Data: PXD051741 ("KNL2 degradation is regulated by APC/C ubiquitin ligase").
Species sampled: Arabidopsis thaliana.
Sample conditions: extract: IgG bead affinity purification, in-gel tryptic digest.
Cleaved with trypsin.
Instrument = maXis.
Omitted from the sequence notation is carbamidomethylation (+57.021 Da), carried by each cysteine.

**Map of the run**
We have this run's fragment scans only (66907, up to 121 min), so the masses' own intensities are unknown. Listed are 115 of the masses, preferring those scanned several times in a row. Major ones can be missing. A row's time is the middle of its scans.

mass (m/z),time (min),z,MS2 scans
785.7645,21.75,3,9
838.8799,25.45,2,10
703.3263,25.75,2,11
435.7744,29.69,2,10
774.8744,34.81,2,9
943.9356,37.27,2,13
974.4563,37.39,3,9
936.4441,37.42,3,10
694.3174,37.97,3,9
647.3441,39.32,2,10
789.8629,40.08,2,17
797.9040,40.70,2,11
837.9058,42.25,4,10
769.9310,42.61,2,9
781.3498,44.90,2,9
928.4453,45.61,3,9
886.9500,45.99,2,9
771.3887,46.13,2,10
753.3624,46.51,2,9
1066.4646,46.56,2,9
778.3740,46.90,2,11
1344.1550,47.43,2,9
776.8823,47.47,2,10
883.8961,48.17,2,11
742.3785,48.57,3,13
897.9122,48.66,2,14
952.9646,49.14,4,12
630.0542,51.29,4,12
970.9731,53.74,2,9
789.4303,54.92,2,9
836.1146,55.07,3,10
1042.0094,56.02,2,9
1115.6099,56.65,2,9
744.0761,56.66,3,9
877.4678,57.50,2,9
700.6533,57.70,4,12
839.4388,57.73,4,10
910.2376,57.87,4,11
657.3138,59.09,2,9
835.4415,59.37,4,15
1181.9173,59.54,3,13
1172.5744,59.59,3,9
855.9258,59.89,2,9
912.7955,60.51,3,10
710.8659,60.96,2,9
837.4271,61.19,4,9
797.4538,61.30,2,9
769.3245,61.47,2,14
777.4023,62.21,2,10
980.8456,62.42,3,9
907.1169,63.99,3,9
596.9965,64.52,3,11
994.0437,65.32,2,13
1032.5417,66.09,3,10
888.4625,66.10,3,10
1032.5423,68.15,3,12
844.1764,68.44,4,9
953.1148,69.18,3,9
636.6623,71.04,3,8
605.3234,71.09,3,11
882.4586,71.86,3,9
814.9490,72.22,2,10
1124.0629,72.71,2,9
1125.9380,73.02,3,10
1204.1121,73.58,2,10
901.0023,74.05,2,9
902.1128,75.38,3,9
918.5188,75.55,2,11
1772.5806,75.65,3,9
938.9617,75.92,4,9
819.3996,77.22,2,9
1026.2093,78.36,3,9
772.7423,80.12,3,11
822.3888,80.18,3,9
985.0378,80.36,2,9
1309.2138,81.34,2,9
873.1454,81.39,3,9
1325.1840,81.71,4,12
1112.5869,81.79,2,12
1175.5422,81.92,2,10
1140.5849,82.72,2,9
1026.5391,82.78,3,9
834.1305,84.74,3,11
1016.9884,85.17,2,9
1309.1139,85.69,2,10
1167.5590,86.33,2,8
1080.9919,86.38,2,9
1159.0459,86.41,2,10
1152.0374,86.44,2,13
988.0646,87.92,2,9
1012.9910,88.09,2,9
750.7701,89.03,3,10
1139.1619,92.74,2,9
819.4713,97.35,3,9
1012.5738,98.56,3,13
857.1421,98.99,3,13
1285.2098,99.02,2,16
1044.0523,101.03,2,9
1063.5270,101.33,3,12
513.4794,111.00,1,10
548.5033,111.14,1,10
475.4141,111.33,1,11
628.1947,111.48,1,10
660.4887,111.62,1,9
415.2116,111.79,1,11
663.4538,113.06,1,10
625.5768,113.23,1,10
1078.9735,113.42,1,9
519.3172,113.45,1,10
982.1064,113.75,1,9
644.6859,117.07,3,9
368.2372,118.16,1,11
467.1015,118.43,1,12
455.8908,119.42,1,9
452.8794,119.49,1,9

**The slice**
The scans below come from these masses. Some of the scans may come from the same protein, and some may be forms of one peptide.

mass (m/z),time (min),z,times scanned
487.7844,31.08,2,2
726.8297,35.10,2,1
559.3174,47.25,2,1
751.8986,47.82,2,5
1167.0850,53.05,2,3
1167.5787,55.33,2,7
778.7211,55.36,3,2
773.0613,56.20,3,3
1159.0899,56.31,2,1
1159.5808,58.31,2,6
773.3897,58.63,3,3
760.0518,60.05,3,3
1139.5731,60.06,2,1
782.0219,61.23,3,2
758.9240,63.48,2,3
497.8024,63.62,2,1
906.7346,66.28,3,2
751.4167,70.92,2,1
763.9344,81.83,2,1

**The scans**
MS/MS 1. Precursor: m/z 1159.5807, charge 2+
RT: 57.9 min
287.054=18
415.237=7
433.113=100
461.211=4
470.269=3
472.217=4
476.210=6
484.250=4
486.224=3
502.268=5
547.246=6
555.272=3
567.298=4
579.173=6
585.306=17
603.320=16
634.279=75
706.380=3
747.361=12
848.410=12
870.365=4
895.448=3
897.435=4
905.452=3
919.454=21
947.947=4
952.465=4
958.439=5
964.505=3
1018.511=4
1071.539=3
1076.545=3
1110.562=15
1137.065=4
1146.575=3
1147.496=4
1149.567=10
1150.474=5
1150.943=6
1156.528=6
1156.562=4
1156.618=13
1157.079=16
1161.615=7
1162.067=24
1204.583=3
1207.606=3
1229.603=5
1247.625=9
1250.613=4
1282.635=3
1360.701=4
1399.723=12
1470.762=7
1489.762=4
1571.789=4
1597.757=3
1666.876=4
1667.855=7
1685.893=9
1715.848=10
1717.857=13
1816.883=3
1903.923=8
Plausible peptides:
1. AVMISTPEEITQVATISAN[+0.9840]GER (fairly confident)
Protein: Chaperonin CPN60-like 2, mitochondrial (At3g13860, Q93ZM7)
Peak labels: y4 at 476.210, y5 at 547.246, y6 at 634.279, y7 at 747.361, y8 at 848.410, y9 at 919.454, y10 at 1018.511, y11 at 1146.575, y12 at 1247.625, y13 at 1360.701, y14 at 1489.762, y16 at 1715.848, y17 at 1816.883, y18 at 1903.923, y18 2+ at 952.465, b4 at 415.237, b5 at 502.268, b6 at 603.320, b10 at 1071.539, b13 at 1399.723, b14 at 1470.762, b15 at 1571.789, y12-H2O at 1229.603, b6-H2O at 585.306, b12-H2O at 1282.635, b16-H2O at 1666.876, b16-NH3 at 1667.855

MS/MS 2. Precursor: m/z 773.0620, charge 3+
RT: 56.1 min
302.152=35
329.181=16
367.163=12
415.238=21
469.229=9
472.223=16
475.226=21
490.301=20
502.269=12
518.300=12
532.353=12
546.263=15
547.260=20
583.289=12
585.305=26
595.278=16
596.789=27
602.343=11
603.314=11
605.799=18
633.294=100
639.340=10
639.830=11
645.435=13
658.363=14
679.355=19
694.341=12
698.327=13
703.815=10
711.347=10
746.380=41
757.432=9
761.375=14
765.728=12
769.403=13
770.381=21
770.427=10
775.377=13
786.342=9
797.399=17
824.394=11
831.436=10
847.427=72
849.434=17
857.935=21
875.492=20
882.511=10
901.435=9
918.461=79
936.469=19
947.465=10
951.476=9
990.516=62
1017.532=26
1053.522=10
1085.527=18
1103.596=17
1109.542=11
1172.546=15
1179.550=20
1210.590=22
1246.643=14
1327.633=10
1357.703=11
Relative to scan 1, this peptide measures about 0.98 Da lighter. Shared peaks include that scan's b4, b5 and b6. Shifted by that mass: scan 1's y4 to 475.226, y5 to 546.263, y6 to 633.294, y7 to 746.380, y8 to 847.427.
Plausible peptides:
1. AVMISTPEEITQVATISANGER (confident)
Protein: Chaperonin CPN60-like 2, mitochondrial (At3g13860, Q93ZM7)
Peak labels: y4 at 475.226, y5 at 546.263, y6 at 633.294, y7 at 746.380, y8 at 847.427, y9 at 918.461, y10 at 1017.532, y12 at 1246.643, y16 2+ at 857.935, b3 at 302.152, b4 at 415.238, b5 at 502.269, b6 at 603.314, y9-NH3 at 901.435, b6-H2O at 585.305, b10-H2O at 1053.522, int TQV at 329.181, int PEEI at 469.229

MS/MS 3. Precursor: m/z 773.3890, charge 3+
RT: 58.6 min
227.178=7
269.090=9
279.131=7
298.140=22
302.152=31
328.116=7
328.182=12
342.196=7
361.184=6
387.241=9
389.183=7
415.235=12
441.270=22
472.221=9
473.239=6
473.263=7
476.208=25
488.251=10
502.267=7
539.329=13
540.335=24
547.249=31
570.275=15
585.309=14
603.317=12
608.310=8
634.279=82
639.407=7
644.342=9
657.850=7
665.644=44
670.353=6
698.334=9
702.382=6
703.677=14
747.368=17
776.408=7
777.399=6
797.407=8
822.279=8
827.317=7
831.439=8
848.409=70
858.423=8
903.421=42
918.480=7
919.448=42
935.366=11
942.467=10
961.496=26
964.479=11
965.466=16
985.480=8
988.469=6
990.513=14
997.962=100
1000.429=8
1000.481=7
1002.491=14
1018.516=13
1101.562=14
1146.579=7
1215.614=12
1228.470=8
The same neutral mass as scan 1, at another charge. Shared peaks include that scan's y4, y5, y6, y7, y8, y9, y10 and y11.
Plausible peptides:
1. AVMISTPEEITQVATISAN[+0.9840]GER (confident)
Protein: Chaperonin CPN60-like 2, mitochondrial (At3g13860, Q93ZM7)
Peak labels: y3 at 361.184, y4 at 476.208, y5 at 547.249, y6 at 634.279, y7 at 747.368, y8 at 848.409, y9 at 919.448, y10 at 1018.516, y11 at 1146.579, y16 2+ at 858.423, b3 at 302.152, b4 at 415.235, b5 at 502.267, b6 at 603.317, y19-NH3 2+ at 1000.481, b6-H2O at 585.309, a4 at 387.241, int PEEIT at 570.275, int PEEITQ at 698.334

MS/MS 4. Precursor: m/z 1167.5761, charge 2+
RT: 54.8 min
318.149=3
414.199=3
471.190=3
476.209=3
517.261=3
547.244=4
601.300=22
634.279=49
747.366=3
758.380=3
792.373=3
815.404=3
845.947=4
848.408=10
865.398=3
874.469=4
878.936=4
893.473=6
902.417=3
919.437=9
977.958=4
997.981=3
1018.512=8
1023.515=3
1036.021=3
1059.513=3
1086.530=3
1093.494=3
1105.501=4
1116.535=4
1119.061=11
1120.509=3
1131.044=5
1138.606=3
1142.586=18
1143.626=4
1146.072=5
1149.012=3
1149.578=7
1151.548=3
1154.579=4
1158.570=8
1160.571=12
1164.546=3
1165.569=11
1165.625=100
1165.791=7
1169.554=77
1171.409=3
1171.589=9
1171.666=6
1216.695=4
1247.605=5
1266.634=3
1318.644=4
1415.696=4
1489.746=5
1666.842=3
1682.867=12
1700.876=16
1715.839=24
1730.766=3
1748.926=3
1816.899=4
Compared with scan 1, the neutral mass is about 15.99 Da heavier. Shared peaks include scan 1's y7, y8, y9, y10, y12, y14, y16 and y17. Moved by the same mass: scan 1's b13 to 1415.696.
Plausible peptides:
1. AVM[+15.9949]ISTPEEITQVATISAN[+0.9840]GER (fairly confident)
Protein: Chaperonin CPN60-like 2, mitochondrial (At3g13860, Q93ZM7)
Peak labels: y4 at 476.209, y5 at 547.244, y6 at 634.279, y7 at 747.366, y8 at 848.408, y9 at 919.437, y10 at 1018.512, y12 at 1247.605, y14 at 1489.746, y16 at 1715.839, y17 at 1816.899, b3 at 318.149, b13 at 1415.696, b16 at 1700.876, y9-NH3 at 902.417, b6-H2O at 601.300, b16-H2O at 1682.867, precursor-H2O 2+ at 1158.570

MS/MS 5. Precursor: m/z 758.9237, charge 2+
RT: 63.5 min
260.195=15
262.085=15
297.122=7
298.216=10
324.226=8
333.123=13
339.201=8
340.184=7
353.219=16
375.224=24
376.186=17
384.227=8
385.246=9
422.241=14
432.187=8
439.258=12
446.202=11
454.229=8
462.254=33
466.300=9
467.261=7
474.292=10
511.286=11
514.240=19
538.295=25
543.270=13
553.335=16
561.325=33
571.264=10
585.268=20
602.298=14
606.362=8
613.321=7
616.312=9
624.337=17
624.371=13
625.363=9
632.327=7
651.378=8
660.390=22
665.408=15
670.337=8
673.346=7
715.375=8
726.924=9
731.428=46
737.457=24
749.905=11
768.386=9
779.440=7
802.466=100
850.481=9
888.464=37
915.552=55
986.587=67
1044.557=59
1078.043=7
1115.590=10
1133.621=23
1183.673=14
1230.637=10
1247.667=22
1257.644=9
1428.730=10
Plausible peptides:
1. VGINM[+15.9949]AIAAVVSDLK (confident)
Protein: Chaperonin CPN60-like 2, mitochondrial (At3g13860, Q93ZM7)
Peak labels: y2 at 260.195, y3 at 375.224, y4 at 462.254, y5 at 561.325, y6 at 660.390, y7 at 731.428, y8 at 802.466, y9 at 915.552, y10 at 986.587, y11 at 1133.621, y12 at 1247.667, y12 2+ at 624.337, b4 at 384.227, b6 at 602.298, b7 at 715.375, b13 at 1257.644, y12-CH4SO at 1183.673, y12-NH3 at 1230.637, b5-CH4SO at 467.261, b5-NH3 at 514.240, b6-CH4SO at 538.295, b6-NH3 at 585.268, b7-CH4SO at 651.378, precursor-CH4SO 2+ at 726.924, int NM[+15.9949] at 262.085, int NM[+15.9949]A at 333.123, int GINM[+15.9949] at 432.187

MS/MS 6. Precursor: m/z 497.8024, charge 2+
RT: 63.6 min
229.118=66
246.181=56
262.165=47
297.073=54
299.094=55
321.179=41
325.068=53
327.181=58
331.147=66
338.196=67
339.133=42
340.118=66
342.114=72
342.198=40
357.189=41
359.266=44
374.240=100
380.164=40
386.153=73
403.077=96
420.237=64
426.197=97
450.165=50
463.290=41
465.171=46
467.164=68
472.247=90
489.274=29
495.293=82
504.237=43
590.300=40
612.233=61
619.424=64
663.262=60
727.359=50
Plausible peptides:
1. FDLIFIVK (leaning)
Protein: DNA replication licensing factor MCM5 (MCM5, O80786), if the peptide is right
Peak labels: y2 at 246.181, y3 at 359.266, y5 at 619.424, b4 at 489.274

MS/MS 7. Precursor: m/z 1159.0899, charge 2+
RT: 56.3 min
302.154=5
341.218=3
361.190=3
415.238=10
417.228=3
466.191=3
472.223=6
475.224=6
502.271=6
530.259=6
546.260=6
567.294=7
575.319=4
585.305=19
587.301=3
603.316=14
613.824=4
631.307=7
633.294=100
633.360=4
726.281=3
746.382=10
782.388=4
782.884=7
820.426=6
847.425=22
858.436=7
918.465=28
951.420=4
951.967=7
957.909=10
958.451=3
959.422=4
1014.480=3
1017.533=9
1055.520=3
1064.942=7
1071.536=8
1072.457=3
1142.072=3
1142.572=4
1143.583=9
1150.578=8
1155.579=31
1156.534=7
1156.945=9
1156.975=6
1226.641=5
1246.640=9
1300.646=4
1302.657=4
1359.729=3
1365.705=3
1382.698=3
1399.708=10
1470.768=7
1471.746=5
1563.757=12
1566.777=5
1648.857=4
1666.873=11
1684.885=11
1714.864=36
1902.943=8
The same neutral mass as scan 2, in a different charge state and at about the same time. The peaks in common include that scan's y4, y5, y6, y7, y8, y9, y10 and y12.
Plausible peptides:
1. AVMISTPEEITQVATISANGER (confident)
Protein: Chaperonin CPN60-like 2, mitochondrial (At3g13860, Q93ZM7)
Peak labels: y3 at 361.190, y4 at 475.224, y5 at 546.260, y6 at 633.294, y7 at 746.382, y8 at 847.425, y9 at 918.465, y10 at 1017.533, y12 at 1246.640, y13 at 1359.729, y16 at 1714.864, y18 at 1902.943, y18 2+ at 951.967, b3 at 302.154, b4 at 415.238, b5 at 502.271, b6 at 603.316, b9 at 958.451, b10 at 1071.536, b12 at 1300.646, b13 at 1399.708, b14 at 1470.768, b16 at 1684.885, y14-NH3 at 1471.746, b6-H2O at 585.305, b13-NH3 at 1382.698, b16-H2O at 1666.873, a6 at 575.319, precursor-NH3 2+ at 1150.578

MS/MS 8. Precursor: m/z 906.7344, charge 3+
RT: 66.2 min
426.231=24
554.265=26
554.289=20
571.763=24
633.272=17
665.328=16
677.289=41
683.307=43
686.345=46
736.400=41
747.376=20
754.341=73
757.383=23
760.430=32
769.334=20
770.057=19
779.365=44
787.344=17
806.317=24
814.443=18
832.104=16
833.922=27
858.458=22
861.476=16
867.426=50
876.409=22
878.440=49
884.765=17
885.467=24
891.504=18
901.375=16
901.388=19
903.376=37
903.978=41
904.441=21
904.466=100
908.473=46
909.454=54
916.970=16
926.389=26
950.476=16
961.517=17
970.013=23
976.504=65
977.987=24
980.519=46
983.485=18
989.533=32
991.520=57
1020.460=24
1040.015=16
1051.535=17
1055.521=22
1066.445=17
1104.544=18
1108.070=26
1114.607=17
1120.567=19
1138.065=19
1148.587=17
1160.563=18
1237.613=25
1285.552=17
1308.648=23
Plausible peptides:
1. REEFDPEYDNDAEQLLAEMEFK (fairly confident)
Protein: Transcriptional adapter ADA2b (ADA2B, Q9ATB4)
Peak labels: y4 at 554.265, y5 at 683.307, y6 at 754.341, y7 at 867.426, y8 at 980.519, y10 at 1237.613, y11 at 1308.648, b5 at 677.289, b7 at 903.376, b8 at 1066.445, b15 2+ at 926.389

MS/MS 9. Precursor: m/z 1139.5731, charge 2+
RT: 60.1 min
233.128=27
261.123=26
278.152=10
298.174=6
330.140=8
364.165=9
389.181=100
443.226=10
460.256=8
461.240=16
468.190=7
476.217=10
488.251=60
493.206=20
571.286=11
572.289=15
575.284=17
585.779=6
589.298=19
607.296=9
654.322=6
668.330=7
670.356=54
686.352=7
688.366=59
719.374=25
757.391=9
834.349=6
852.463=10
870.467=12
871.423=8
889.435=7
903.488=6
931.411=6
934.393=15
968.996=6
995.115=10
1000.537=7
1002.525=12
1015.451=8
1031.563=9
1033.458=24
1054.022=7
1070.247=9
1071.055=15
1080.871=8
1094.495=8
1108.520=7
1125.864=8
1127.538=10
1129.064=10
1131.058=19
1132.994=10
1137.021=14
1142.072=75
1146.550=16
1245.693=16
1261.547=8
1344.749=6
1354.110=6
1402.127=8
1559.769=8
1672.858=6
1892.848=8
Plausible peptides:
1. VAGDGTTCATVLTQAILIEGCK (fairly confident)
Protein: Chaperonin CPN60-like 2, mitochondrial (At3g13860, Q93ZM7)
Peak labels: y3 at 364.165, y4 at 493.206, y6 at 719.374, y8 at 903.488, y9 at 1031.563, y11 at 1245.693, y12 at 1344.749, b10 at 934.393, b11 at 1033.458, b12 at 1146.550, b16 at 1559.769, b17 at 1672.858, b11-H2O at 1015.451, precursor-NH3 2+ at 1131.058

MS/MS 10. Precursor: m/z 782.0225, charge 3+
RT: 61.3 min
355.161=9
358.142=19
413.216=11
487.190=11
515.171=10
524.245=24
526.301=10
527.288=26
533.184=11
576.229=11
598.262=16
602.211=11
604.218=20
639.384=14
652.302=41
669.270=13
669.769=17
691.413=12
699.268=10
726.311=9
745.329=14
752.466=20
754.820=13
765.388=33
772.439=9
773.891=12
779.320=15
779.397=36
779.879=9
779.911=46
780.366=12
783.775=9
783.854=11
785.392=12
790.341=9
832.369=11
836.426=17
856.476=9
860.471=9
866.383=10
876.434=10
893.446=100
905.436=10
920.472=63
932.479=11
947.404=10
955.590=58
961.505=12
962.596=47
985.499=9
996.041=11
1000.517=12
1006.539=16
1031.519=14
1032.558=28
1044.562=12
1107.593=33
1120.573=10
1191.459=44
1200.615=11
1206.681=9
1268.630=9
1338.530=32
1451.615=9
Plausible peptides:
1. HYAPEFSDEDFLGALQEYGR (confident)
Protein: SIN-like family protein (At5g49530, Q9FGZ3)
Peak labels: y4 at 524.245, y5 at 652.302, y6 at 765.388, y7 at 836.426, y8 at 893.446, y9 at 1006.539, y11 at 1268.630, b5 at 598.262, b6 at 745.329, b7 at 832.369, b10 at 1191.459, b11 at 1338.530, b11 2+ at 669.769, b12 at 1451.615, b12 2+ at 726.311, b13 2+ at 754.820, b14 2+ at 790.341, y8-NH3 at 876.434, int PEFSD at 576.229

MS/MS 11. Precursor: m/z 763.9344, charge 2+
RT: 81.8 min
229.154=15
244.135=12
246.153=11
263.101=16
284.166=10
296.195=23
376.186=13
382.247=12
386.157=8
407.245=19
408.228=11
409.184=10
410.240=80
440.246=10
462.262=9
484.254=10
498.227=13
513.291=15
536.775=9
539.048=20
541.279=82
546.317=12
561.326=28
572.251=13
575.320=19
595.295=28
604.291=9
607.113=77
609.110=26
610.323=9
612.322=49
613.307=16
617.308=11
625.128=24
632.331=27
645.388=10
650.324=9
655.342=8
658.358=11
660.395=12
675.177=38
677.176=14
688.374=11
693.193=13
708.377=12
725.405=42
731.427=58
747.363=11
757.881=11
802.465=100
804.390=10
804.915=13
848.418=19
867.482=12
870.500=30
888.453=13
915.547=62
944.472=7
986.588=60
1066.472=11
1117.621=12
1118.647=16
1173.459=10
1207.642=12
Against scan 5, this peptide measures about 10.02 Da heavier. Recurring here: that scan's y4, y5, y6, y7, y8, y9 and y10. Moved by the same mass: that scan's b6 to 612.322, b7 to 725.405.
Plausible peptides:
1. [+26.0157]-VGINMAIAAVVSDLK (fairly confident)
Protein: Chaperonin CPN60-like 2, mitochondrial (At3g13860, Q93ZM7)
Peak labels: y4 at 462.262, y5 at 561.326, y6 at 660.395, y7 at 731.427, y8 at 802.465, y9 at 915.547, y10 at 986.588, y11 at 1117.621, b3 at 296.195, b4 at 410.240, b5 at 541.279, b6 at 612.322, b7 at 725.405, b9 at 867.482, b6-NH3 at 595.295, b7-NH3 at 708.377, a4 at 382.247

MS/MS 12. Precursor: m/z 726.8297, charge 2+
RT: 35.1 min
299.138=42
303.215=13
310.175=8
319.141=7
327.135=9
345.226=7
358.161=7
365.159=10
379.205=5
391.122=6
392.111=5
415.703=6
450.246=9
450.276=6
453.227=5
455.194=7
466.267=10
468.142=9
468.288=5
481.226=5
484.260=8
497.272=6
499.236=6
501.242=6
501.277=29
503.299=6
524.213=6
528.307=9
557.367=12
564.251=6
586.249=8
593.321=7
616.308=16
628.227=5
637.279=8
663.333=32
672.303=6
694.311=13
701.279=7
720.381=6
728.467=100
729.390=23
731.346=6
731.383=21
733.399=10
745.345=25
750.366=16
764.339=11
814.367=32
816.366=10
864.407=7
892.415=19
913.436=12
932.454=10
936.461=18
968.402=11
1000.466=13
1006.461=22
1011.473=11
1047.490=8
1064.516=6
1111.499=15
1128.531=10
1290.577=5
Plausible peptides:
1. GNFQNFEDPTQR (confident)
Protein: Transcriptional adapter ADA2b (ADA2B, Q9ATB4)
Peak labels: y4 at 501.277, y5 at 616.308, y6 at 745.345, y7 at 892.415, y8 at 1006.461, b3 at 319.141

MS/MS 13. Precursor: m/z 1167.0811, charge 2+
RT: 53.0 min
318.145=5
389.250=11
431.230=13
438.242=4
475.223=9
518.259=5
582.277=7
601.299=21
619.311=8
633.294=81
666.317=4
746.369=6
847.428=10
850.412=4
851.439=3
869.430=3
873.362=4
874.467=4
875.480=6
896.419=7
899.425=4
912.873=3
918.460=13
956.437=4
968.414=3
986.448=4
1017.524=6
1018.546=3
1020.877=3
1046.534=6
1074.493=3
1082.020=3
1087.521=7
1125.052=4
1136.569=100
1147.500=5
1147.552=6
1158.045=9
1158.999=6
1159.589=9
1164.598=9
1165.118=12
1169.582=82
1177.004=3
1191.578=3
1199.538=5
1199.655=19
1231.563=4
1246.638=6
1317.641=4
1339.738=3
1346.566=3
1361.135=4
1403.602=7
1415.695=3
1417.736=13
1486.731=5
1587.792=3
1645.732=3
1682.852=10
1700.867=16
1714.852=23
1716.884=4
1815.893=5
Against scan 4, this peptide measures about 0.99 Da lighter. The peaks in common include scan 4's b3, b13 and b16. Moved by the same mass: that scan's y4 to 475.223, y6 to 633.294, y7 to 746.369, y8 to 847.428, y9 to 918.460.
Plausible peptides:
1. AVM[+15.9949]ISTPEEITQVATISANGER (confident)
Protein: Chaperonin CPN60-like 2, mitochondrial (At3g13860, Q93ZM7)
Peak labels: y4 at 475.223, y6 at 633.294, y7 at 746.369, y8 at 847.428, y9 at 918.460, y10 at 1017.524, y12 at 1246.638, y16 at 1714.852, y17 at 1815.893, y20 2+ at 1082.020, b3 at 318.145, b4 at 431.230, b5 at 518.259, b6 at 619.311, b10 at 1087.521, b13 at 1415.695, b14 at 1486.731, b15 at 1587.792, b16 at 1700.867, b6-H2O at 601.299, b9-H2O at 956.437, b16-H2O at 1682.852

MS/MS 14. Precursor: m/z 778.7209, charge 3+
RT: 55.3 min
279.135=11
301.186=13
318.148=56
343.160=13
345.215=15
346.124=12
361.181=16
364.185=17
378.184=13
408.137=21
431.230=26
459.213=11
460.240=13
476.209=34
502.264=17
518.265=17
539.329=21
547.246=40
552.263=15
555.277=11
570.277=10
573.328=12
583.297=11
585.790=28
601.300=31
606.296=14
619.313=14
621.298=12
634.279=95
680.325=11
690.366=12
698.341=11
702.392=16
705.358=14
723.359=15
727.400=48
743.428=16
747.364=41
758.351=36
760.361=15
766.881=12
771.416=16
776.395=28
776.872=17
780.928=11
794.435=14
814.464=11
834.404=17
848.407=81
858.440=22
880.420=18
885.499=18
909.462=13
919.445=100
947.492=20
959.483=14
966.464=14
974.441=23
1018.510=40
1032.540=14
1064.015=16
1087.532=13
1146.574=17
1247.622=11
Same neutral mass as scan 4, in a different charge state. Shared peaks include scan 4's y4, y5, y6, y7, y8, y9, y10 and y12.
Plausible peptides:
1. AVM[+15.9949]ISTPEEITQVATISAN[+0.9840]GER (confident)
Protein: Chaperonin CPN60-like 2, mitochondrial (At3g13860, Q93ZM7)
Peak labels: y3 at 361.181, y4 at 476.209, y5 at 547.246, y6 at 634.279, y7 at 747.364, y8 at 848.407, y9 at 919.445, y10 at 1018.510, y11 at 1146.574, y12 at 1247.622, b3 at 318.148, b4 at 431.230, b5 at 518.265, b6 at 619.313, b9 at 974.441, b10 at 1087.532, b6-H2O at 601.300, int PEEIT at 570.277

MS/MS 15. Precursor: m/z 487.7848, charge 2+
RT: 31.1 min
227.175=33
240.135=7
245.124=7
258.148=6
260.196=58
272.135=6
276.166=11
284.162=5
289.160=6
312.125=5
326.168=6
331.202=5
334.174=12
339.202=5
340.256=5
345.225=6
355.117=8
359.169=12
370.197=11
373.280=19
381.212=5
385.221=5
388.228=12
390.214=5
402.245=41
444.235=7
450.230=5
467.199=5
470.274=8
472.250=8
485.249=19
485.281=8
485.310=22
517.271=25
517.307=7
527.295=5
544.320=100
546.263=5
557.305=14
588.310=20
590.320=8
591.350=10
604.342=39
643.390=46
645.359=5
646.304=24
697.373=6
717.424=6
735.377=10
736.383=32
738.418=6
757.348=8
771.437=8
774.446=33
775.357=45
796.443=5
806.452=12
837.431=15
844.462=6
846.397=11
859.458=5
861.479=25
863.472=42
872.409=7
Plausible peptides:
1. ISGISIAASR (fairly confident)
Protein: DNA replication licensing factor MCM5 (MCM5, O80786)
Peak labels: y5 at 517.307, y6 at 604.342, y7 at 717.424, y8 at 774.446, y9 at 861.479, y2-NH3 at 245.124, b3-H2O at 240.135

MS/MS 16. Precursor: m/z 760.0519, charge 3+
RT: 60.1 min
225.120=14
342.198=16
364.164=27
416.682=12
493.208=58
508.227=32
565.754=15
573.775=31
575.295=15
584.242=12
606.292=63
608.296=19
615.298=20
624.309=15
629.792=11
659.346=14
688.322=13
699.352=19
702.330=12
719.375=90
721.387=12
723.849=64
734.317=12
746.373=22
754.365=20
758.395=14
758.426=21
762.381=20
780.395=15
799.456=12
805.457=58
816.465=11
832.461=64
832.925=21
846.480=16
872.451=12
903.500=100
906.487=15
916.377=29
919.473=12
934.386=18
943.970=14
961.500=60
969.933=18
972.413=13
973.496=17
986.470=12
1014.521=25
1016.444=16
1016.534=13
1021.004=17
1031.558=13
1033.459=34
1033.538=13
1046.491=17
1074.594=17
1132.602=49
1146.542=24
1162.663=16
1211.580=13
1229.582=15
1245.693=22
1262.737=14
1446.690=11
Same neutral mass as scan 9, in a different charge state and at about the same time. Recurring here: scan 9's b11, b12, y3, y4, y6, y8, y9 and y11.
Plausible peptides:
1. VAGDGTTCATVLTQAILIEGCK (fairly confident)
Protein: Chaperonin CPN60-like 2, mitochondrial (At3g13860, Q93ZM7)
Peak labels: y3 at 364.164, y4 at 493.208, y5 at 606.292, y6 at 719.375, y7 at 832.461, y8 at 903.500, y9 at 1031.558, y10 at 1132.602, y11 at 1245.693, b10 at 934.386, b11 at 1033.459, b12 at 1146.542, b15 at 1446.690, y9-NH3 at 1014.521, b10-H2O at 916.377, b13-H2O at 1229.582

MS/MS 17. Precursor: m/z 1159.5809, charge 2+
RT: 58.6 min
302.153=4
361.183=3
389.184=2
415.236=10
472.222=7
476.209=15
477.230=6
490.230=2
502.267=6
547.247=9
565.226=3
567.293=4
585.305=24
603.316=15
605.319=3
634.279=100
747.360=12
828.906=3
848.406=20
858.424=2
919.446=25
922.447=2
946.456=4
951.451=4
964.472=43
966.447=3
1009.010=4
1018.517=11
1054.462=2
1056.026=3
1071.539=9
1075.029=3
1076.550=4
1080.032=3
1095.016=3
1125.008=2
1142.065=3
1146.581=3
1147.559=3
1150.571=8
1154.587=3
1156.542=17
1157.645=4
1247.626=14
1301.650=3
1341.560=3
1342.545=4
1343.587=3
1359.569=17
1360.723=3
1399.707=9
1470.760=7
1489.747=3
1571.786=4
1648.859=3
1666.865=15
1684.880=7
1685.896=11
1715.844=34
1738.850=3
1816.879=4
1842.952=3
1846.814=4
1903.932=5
The same precursor as scan 1. The peaks in common include scan 1's y10, y11, y12, y13, y14, y16, y17 and y18.
Plausible peptides:
1. AVMISTPEEITQVATISAN[+0.9840]GER (confident)
Protein: Chaperonin CPN60-like 2, mitochondrial (At3g13860, Q93ZM7)
Peak labels: y3 at 361.183, y4 at 476.209, y5 at 547.247, y6 at 634.279, y7 at 747.360, y8 at 848.406, y9 at 919.446, y10 at 1018.517, y11 at 1146.581, y12 at 1247.626, y13 at 1360.723, y14 at 1489.747, y16 at 1715.844, y16 2+ at 858.424, y17 at 1816.879, y18 at 1903.932, y19 2+ at 1009.010, b3 at 302.153, b4 at 415.236, b5 at 502.267, b6 at 603.316, b10 at 1071.539, b13 at 1399.707, b14 at 1470.760, b15 at 1571.786, b16 at 1684.880, b18 at 1842.952, b6-H2O at 585.305, b11-H2O at 1154.587, b16-H2O at 1666.865, precursor-H2O 2+ at 1150.571, b16 M+1 at 1685.896

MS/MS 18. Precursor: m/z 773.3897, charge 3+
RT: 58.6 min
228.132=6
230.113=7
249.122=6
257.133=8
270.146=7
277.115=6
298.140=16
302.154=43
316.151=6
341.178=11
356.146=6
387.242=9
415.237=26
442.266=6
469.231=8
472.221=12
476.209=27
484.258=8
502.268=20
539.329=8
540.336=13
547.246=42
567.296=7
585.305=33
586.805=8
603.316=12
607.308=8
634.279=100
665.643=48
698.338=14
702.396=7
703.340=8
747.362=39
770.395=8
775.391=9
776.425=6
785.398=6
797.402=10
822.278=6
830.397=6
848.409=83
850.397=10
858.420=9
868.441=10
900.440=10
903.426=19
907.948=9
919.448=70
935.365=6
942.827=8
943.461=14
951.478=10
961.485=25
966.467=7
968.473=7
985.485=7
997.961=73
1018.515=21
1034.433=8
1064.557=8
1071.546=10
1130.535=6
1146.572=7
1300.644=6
Same neutral mass as scan 17, at another charge and at about the same time. Shared peaks include scan 17's y5, y6, y7, y8, y9, y10, y11 and y16 2+.
Plausible peptides:
1. AVMISTPEEITQVATISAN[+0.9840]GER (fairly confident)
Protein: Chaperonin CPN60-like 2, mitochondrial (At3g13860, Q93ZM7)
Peak labels: y4 at 476.209, y5 at 547.246, y6 at 634.279, y7 at 747.362, y8 at 848.409, y9 at 919.448, y10 at 1018.515, y11 at 1146.572, y16 2+ at 858.420, b3 at 302.154, b4 at 415.237, b5 at 502.268, b6 at 603.316, b10 at 1071.546, b12 at 1300.644, y8-H2O at 830.397, y17-NH3 2+ at 900.440, y18-H2O 2+ at 943.461, b5-H2O at 484.258, b6-H2O at 585.305, a4 at 387.242, int QV at 228.132, int TQ at 230.113, int PEE at 356.146, int ITQV at 442.266, int PEEI at 469.231, int PEEITQ at 698.338

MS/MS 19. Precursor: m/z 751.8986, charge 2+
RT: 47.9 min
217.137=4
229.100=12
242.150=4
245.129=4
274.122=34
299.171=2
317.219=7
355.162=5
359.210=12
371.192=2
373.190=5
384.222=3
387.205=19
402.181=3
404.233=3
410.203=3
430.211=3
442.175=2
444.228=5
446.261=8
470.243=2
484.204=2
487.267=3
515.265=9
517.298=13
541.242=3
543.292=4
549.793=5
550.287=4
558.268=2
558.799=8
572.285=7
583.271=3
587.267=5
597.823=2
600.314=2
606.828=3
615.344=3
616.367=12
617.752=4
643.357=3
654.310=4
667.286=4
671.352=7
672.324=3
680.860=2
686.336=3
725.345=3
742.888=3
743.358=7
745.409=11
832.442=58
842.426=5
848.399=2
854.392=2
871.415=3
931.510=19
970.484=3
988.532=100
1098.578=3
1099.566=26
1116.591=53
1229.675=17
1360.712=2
Plausible peptides:
1. AAMLQGVSEVAEAVK (confident)
Protein: Chaperonin CPN60-like 2, mitochondrial (At3g13860, Q93ZM7)
Peak labels: y3 at 317.219, y4 at 446.261, y5 at 517.298, y6 at 616.367, y7 at 745.409, y8 at 832.442, y9 at 931.510, y10 at 988.532, y11 at 1116.591, y11 2+ at 558.799, y12 at 1229.675, y12 2+ at 615.344, y13 at 1360.712, y13 2+ at 680.860, b3 at 274.122, b4 at 387.205, b5 at 515.265, b6 at 572.285, b7 at 671.352, y11-H2O at 1098.578, y11-NH3 at 1099.566, y11-H2O 2+ at 549.793, y11-NH3 2+ at 550.287, y12-NH3 2+ at 606.828, a4 at 359.210, a5 at 487.267, a7 at 643.357, precursor-H2O 2+ at 742.888, int ML-CO at 217.137, int LQ at 242.150, int ML at 245.129, int LQG at 299.171, int VAEA at 371.192, int MLQ at 373.190, int MLQG at 430.211, int AMLQ at 444.228

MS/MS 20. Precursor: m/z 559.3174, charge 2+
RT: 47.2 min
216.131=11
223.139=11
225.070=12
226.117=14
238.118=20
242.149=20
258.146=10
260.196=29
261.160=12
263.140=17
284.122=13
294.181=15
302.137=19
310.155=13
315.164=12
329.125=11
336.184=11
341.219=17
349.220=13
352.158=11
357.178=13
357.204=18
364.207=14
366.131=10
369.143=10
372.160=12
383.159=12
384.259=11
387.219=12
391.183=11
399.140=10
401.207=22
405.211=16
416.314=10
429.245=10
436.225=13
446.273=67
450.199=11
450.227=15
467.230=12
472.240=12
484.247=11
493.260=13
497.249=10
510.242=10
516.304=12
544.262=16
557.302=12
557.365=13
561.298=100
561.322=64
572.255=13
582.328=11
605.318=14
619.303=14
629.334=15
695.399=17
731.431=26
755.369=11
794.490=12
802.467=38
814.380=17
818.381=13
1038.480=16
Relative to scan 5, the neutral mass is about 399.21 Da lighter. Recurring here: scan 5's y2, y5, y7 and y8.
Plausible peptides:
1. MAIAAVVSDLK (leaning)
Protein: Chaperonin CPN60-like 2, mitochondrial (At3g13860, Q93ZM7), if the peptide is right
Peak labels: y2 at 260.196, y5 at 561.322, y7 at 731.431, y8 at 802.467, b6 at 557.302

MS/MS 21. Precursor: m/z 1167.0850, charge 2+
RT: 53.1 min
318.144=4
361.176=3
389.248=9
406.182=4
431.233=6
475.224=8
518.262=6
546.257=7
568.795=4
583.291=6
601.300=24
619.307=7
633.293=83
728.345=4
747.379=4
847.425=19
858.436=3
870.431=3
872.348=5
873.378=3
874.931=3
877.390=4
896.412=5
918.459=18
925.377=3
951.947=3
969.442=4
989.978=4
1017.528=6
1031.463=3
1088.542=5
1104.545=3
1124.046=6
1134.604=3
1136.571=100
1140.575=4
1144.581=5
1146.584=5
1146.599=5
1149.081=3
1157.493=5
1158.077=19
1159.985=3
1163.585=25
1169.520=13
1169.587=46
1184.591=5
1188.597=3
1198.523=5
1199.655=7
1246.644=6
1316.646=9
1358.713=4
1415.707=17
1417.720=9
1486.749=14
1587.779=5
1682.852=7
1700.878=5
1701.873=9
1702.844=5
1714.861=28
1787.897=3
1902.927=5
The same precursor as scan 13 and at about the same time. Recurring here: that scan's b16, y4, y6, y8, y9, y10, y12 and y16.
Plausible peptides:
1. AVM[+15.9949]ISTPEEITQVATISANGER (confident)
Protein: Chaperonin CPN60-like 2, mitochondrial (At3g13860, Q93ZM7)
Peak labels: y3 at 361.176, y4 at 475.224, y5 at 546.257, y6 at 633.293, y8 at 847.425, y9 at 918.459, y10 at 1017.528, y12 at 1246.644, y16 at 1714.861, y18 at 1902.927, b3 at 318.144, b4 at 431.233, b5 at 518.262, b6 at 619.307, b11 at 1188.597, b12 at 1316.646, b13 at 1415.707, b14 at 1486.749, b15 at 1587.779, b16 at 1700.878, b17 at 1787.897, b6-H2O at 601.300, b16-H2O at 1682.852, precursor-H2O 2+ at 1158.077, b16 M+1 at 1701.873

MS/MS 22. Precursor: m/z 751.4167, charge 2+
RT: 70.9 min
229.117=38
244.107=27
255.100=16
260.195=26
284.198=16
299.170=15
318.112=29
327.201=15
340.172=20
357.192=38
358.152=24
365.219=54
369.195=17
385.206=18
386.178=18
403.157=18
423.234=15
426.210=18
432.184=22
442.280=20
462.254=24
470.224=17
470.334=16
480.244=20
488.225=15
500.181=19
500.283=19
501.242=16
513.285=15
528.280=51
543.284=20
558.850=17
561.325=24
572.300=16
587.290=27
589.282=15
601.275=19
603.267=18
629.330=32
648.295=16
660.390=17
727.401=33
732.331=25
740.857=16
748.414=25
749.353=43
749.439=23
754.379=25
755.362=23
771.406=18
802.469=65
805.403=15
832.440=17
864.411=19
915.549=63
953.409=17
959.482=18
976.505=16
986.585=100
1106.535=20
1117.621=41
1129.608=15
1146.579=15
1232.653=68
Relative to scan 5, this peptide measures about 15.01 Da lighter. The peaks in common include scan 5's y2, y4, y5, y6, y8, y9 and y10. Shifted by that mass: that scan's b6 to 587.290, y12 to 1232.653.
Plausible peptides:
1. VGIN[+0.9840]MAIAAVVSDLK (confident)
Protein: Chaperonin CPN60-like 2, mitochondrial (At3g13860, Q93ZM7)
Peak labels: y2 at 260.195, y4 at 462.254, y5 at 561.325, y6 at 660.390, y8 at 802.469, y9 at 915.549, y10 at 986.585, y11 at 1117.621, y12 at 1232.653, b4 at 385.206, b6 at 587.290, b8 at 771.406, b8-NH3 at 754.379, int N[+0.9840]MA at 318.112, int AIAA at 327.201

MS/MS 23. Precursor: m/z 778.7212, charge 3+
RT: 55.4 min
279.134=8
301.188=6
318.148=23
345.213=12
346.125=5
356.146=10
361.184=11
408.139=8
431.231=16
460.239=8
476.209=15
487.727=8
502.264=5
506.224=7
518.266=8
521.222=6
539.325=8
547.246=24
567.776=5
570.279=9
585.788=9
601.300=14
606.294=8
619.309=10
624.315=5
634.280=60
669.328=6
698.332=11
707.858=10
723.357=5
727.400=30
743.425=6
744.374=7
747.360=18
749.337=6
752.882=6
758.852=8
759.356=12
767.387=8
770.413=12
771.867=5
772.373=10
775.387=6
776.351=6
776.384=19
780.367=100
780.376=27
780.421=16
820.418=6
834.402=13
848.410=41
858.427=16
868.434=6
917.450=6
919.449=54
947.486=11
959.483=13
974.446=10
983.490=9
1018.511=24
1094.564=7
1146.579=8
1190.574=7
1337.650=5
Same precursor as scan 14 and at about the same time. Shared peaks include scan 14's y4, y5, y6, y7, y8, y9, y10 and y11.
Plausible peptides:
1. AVM[+15.9949]ISTPEEITQVATISAN[+0.9840]GER (confident)
Protein: Chaperonin CPN60-like 2, mitochondrial (At3g13860, Q93ZM7)
Peak labels: y3 at 361.184, y4 at 476.209, y5 at 547.246, y6 at 634.280, y7 at 747.360, y8 at 848.410, y9 at 919.449, y10 at 1018.511, y11 at 1146.579, y12 2+ at 624.315, y16 2+ at 858.427, b3 at 318.148, b4 at 431.231, b5 at 518.266, b6 at 619.309, b9 at 974.446, b6-H2O at 601.300, int PEE at 356.146, int PEEIT at 570.279, int PEEITQ at 698.332

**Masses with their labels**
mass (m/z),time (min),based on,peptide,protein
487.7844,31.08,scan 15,ISGISIAASR,MCM5
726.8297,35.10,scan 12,GNFQNFEDPTQR,ADA2B
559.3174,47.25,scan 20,MAIAAVVSDLK (uncertain),"At3g13860, if the peptide is right"
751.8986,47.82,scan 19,AAMLQGVSEVAEAVK,At3g13860
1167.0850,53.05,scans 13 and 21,AVM[+15.9949]ISTPEEITQVATISANGER,At3g13860
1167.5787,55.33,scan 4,AVM[+15.9949]ISTPEEITQVATISAN[+0.9840]GER,At3g13860
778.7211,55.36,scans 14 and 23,AVM[+15.9949]ISTPEEITQVATISAN[+0.9840]GER,At3g13860
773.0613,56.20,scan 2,AVMISTPEEITQVATISANGER,At3g13860
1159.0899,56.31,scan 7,AVMISTPEEITQVATISANGER,At3g13860
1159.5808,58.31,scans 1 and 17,AVMISTPEEITQVATISAN[+0.9840]GER,At3g13860
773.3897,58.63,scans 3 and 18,AVMISTPEEITQVATISAN[+0.9840]GER,At3g13860
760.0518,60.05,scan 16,VAGDGTTCATVLTQAILIEGCK,At3g13860
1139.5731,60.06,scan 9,VAGDGTTCATVLTQAILIEGCK,At3g13860
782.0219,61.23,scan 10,HYAPEFSDEDFLGALQEYGR,SIN-like family protein (Q9FGZ3)
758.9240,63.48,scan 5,VGINM[+15.9949]AIAAVVSDLK,At3g13860
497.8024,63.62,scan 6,FDLIFIVK (uncertain),"MCM5, if the peptide is right"
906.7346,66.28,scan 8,REEFDPEYDNDAEQLLAEMEFK,ADA2B
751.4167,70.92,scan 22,VGIN[+0.9840]MAIAAVVSDLK,At3g13860
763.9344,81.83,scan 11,[+26.0157]-VGINMAIAAVVSDLK,At3g13860

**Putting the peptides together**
- Scans 1, 2, 3, 4, 5, 7, 9, 11, 13, 14, 16, 17, 18, 19, 21, 22 and 23: 4 peptides of Chaperonin CPN60-like 2, mitochondrial (At3g13860, Q93ZM7). These scans cover residues 44-58, 114-135, 148-162 and 165-186 of its 572 residues. Scan 20 may belong here too.
- Scans 8 and 12: 2 peptides of Transcriptional adapter ADA2b (ADA2B, Q9ATB4). These scans cover residues 6-17 and 237-258 of its 487 residues.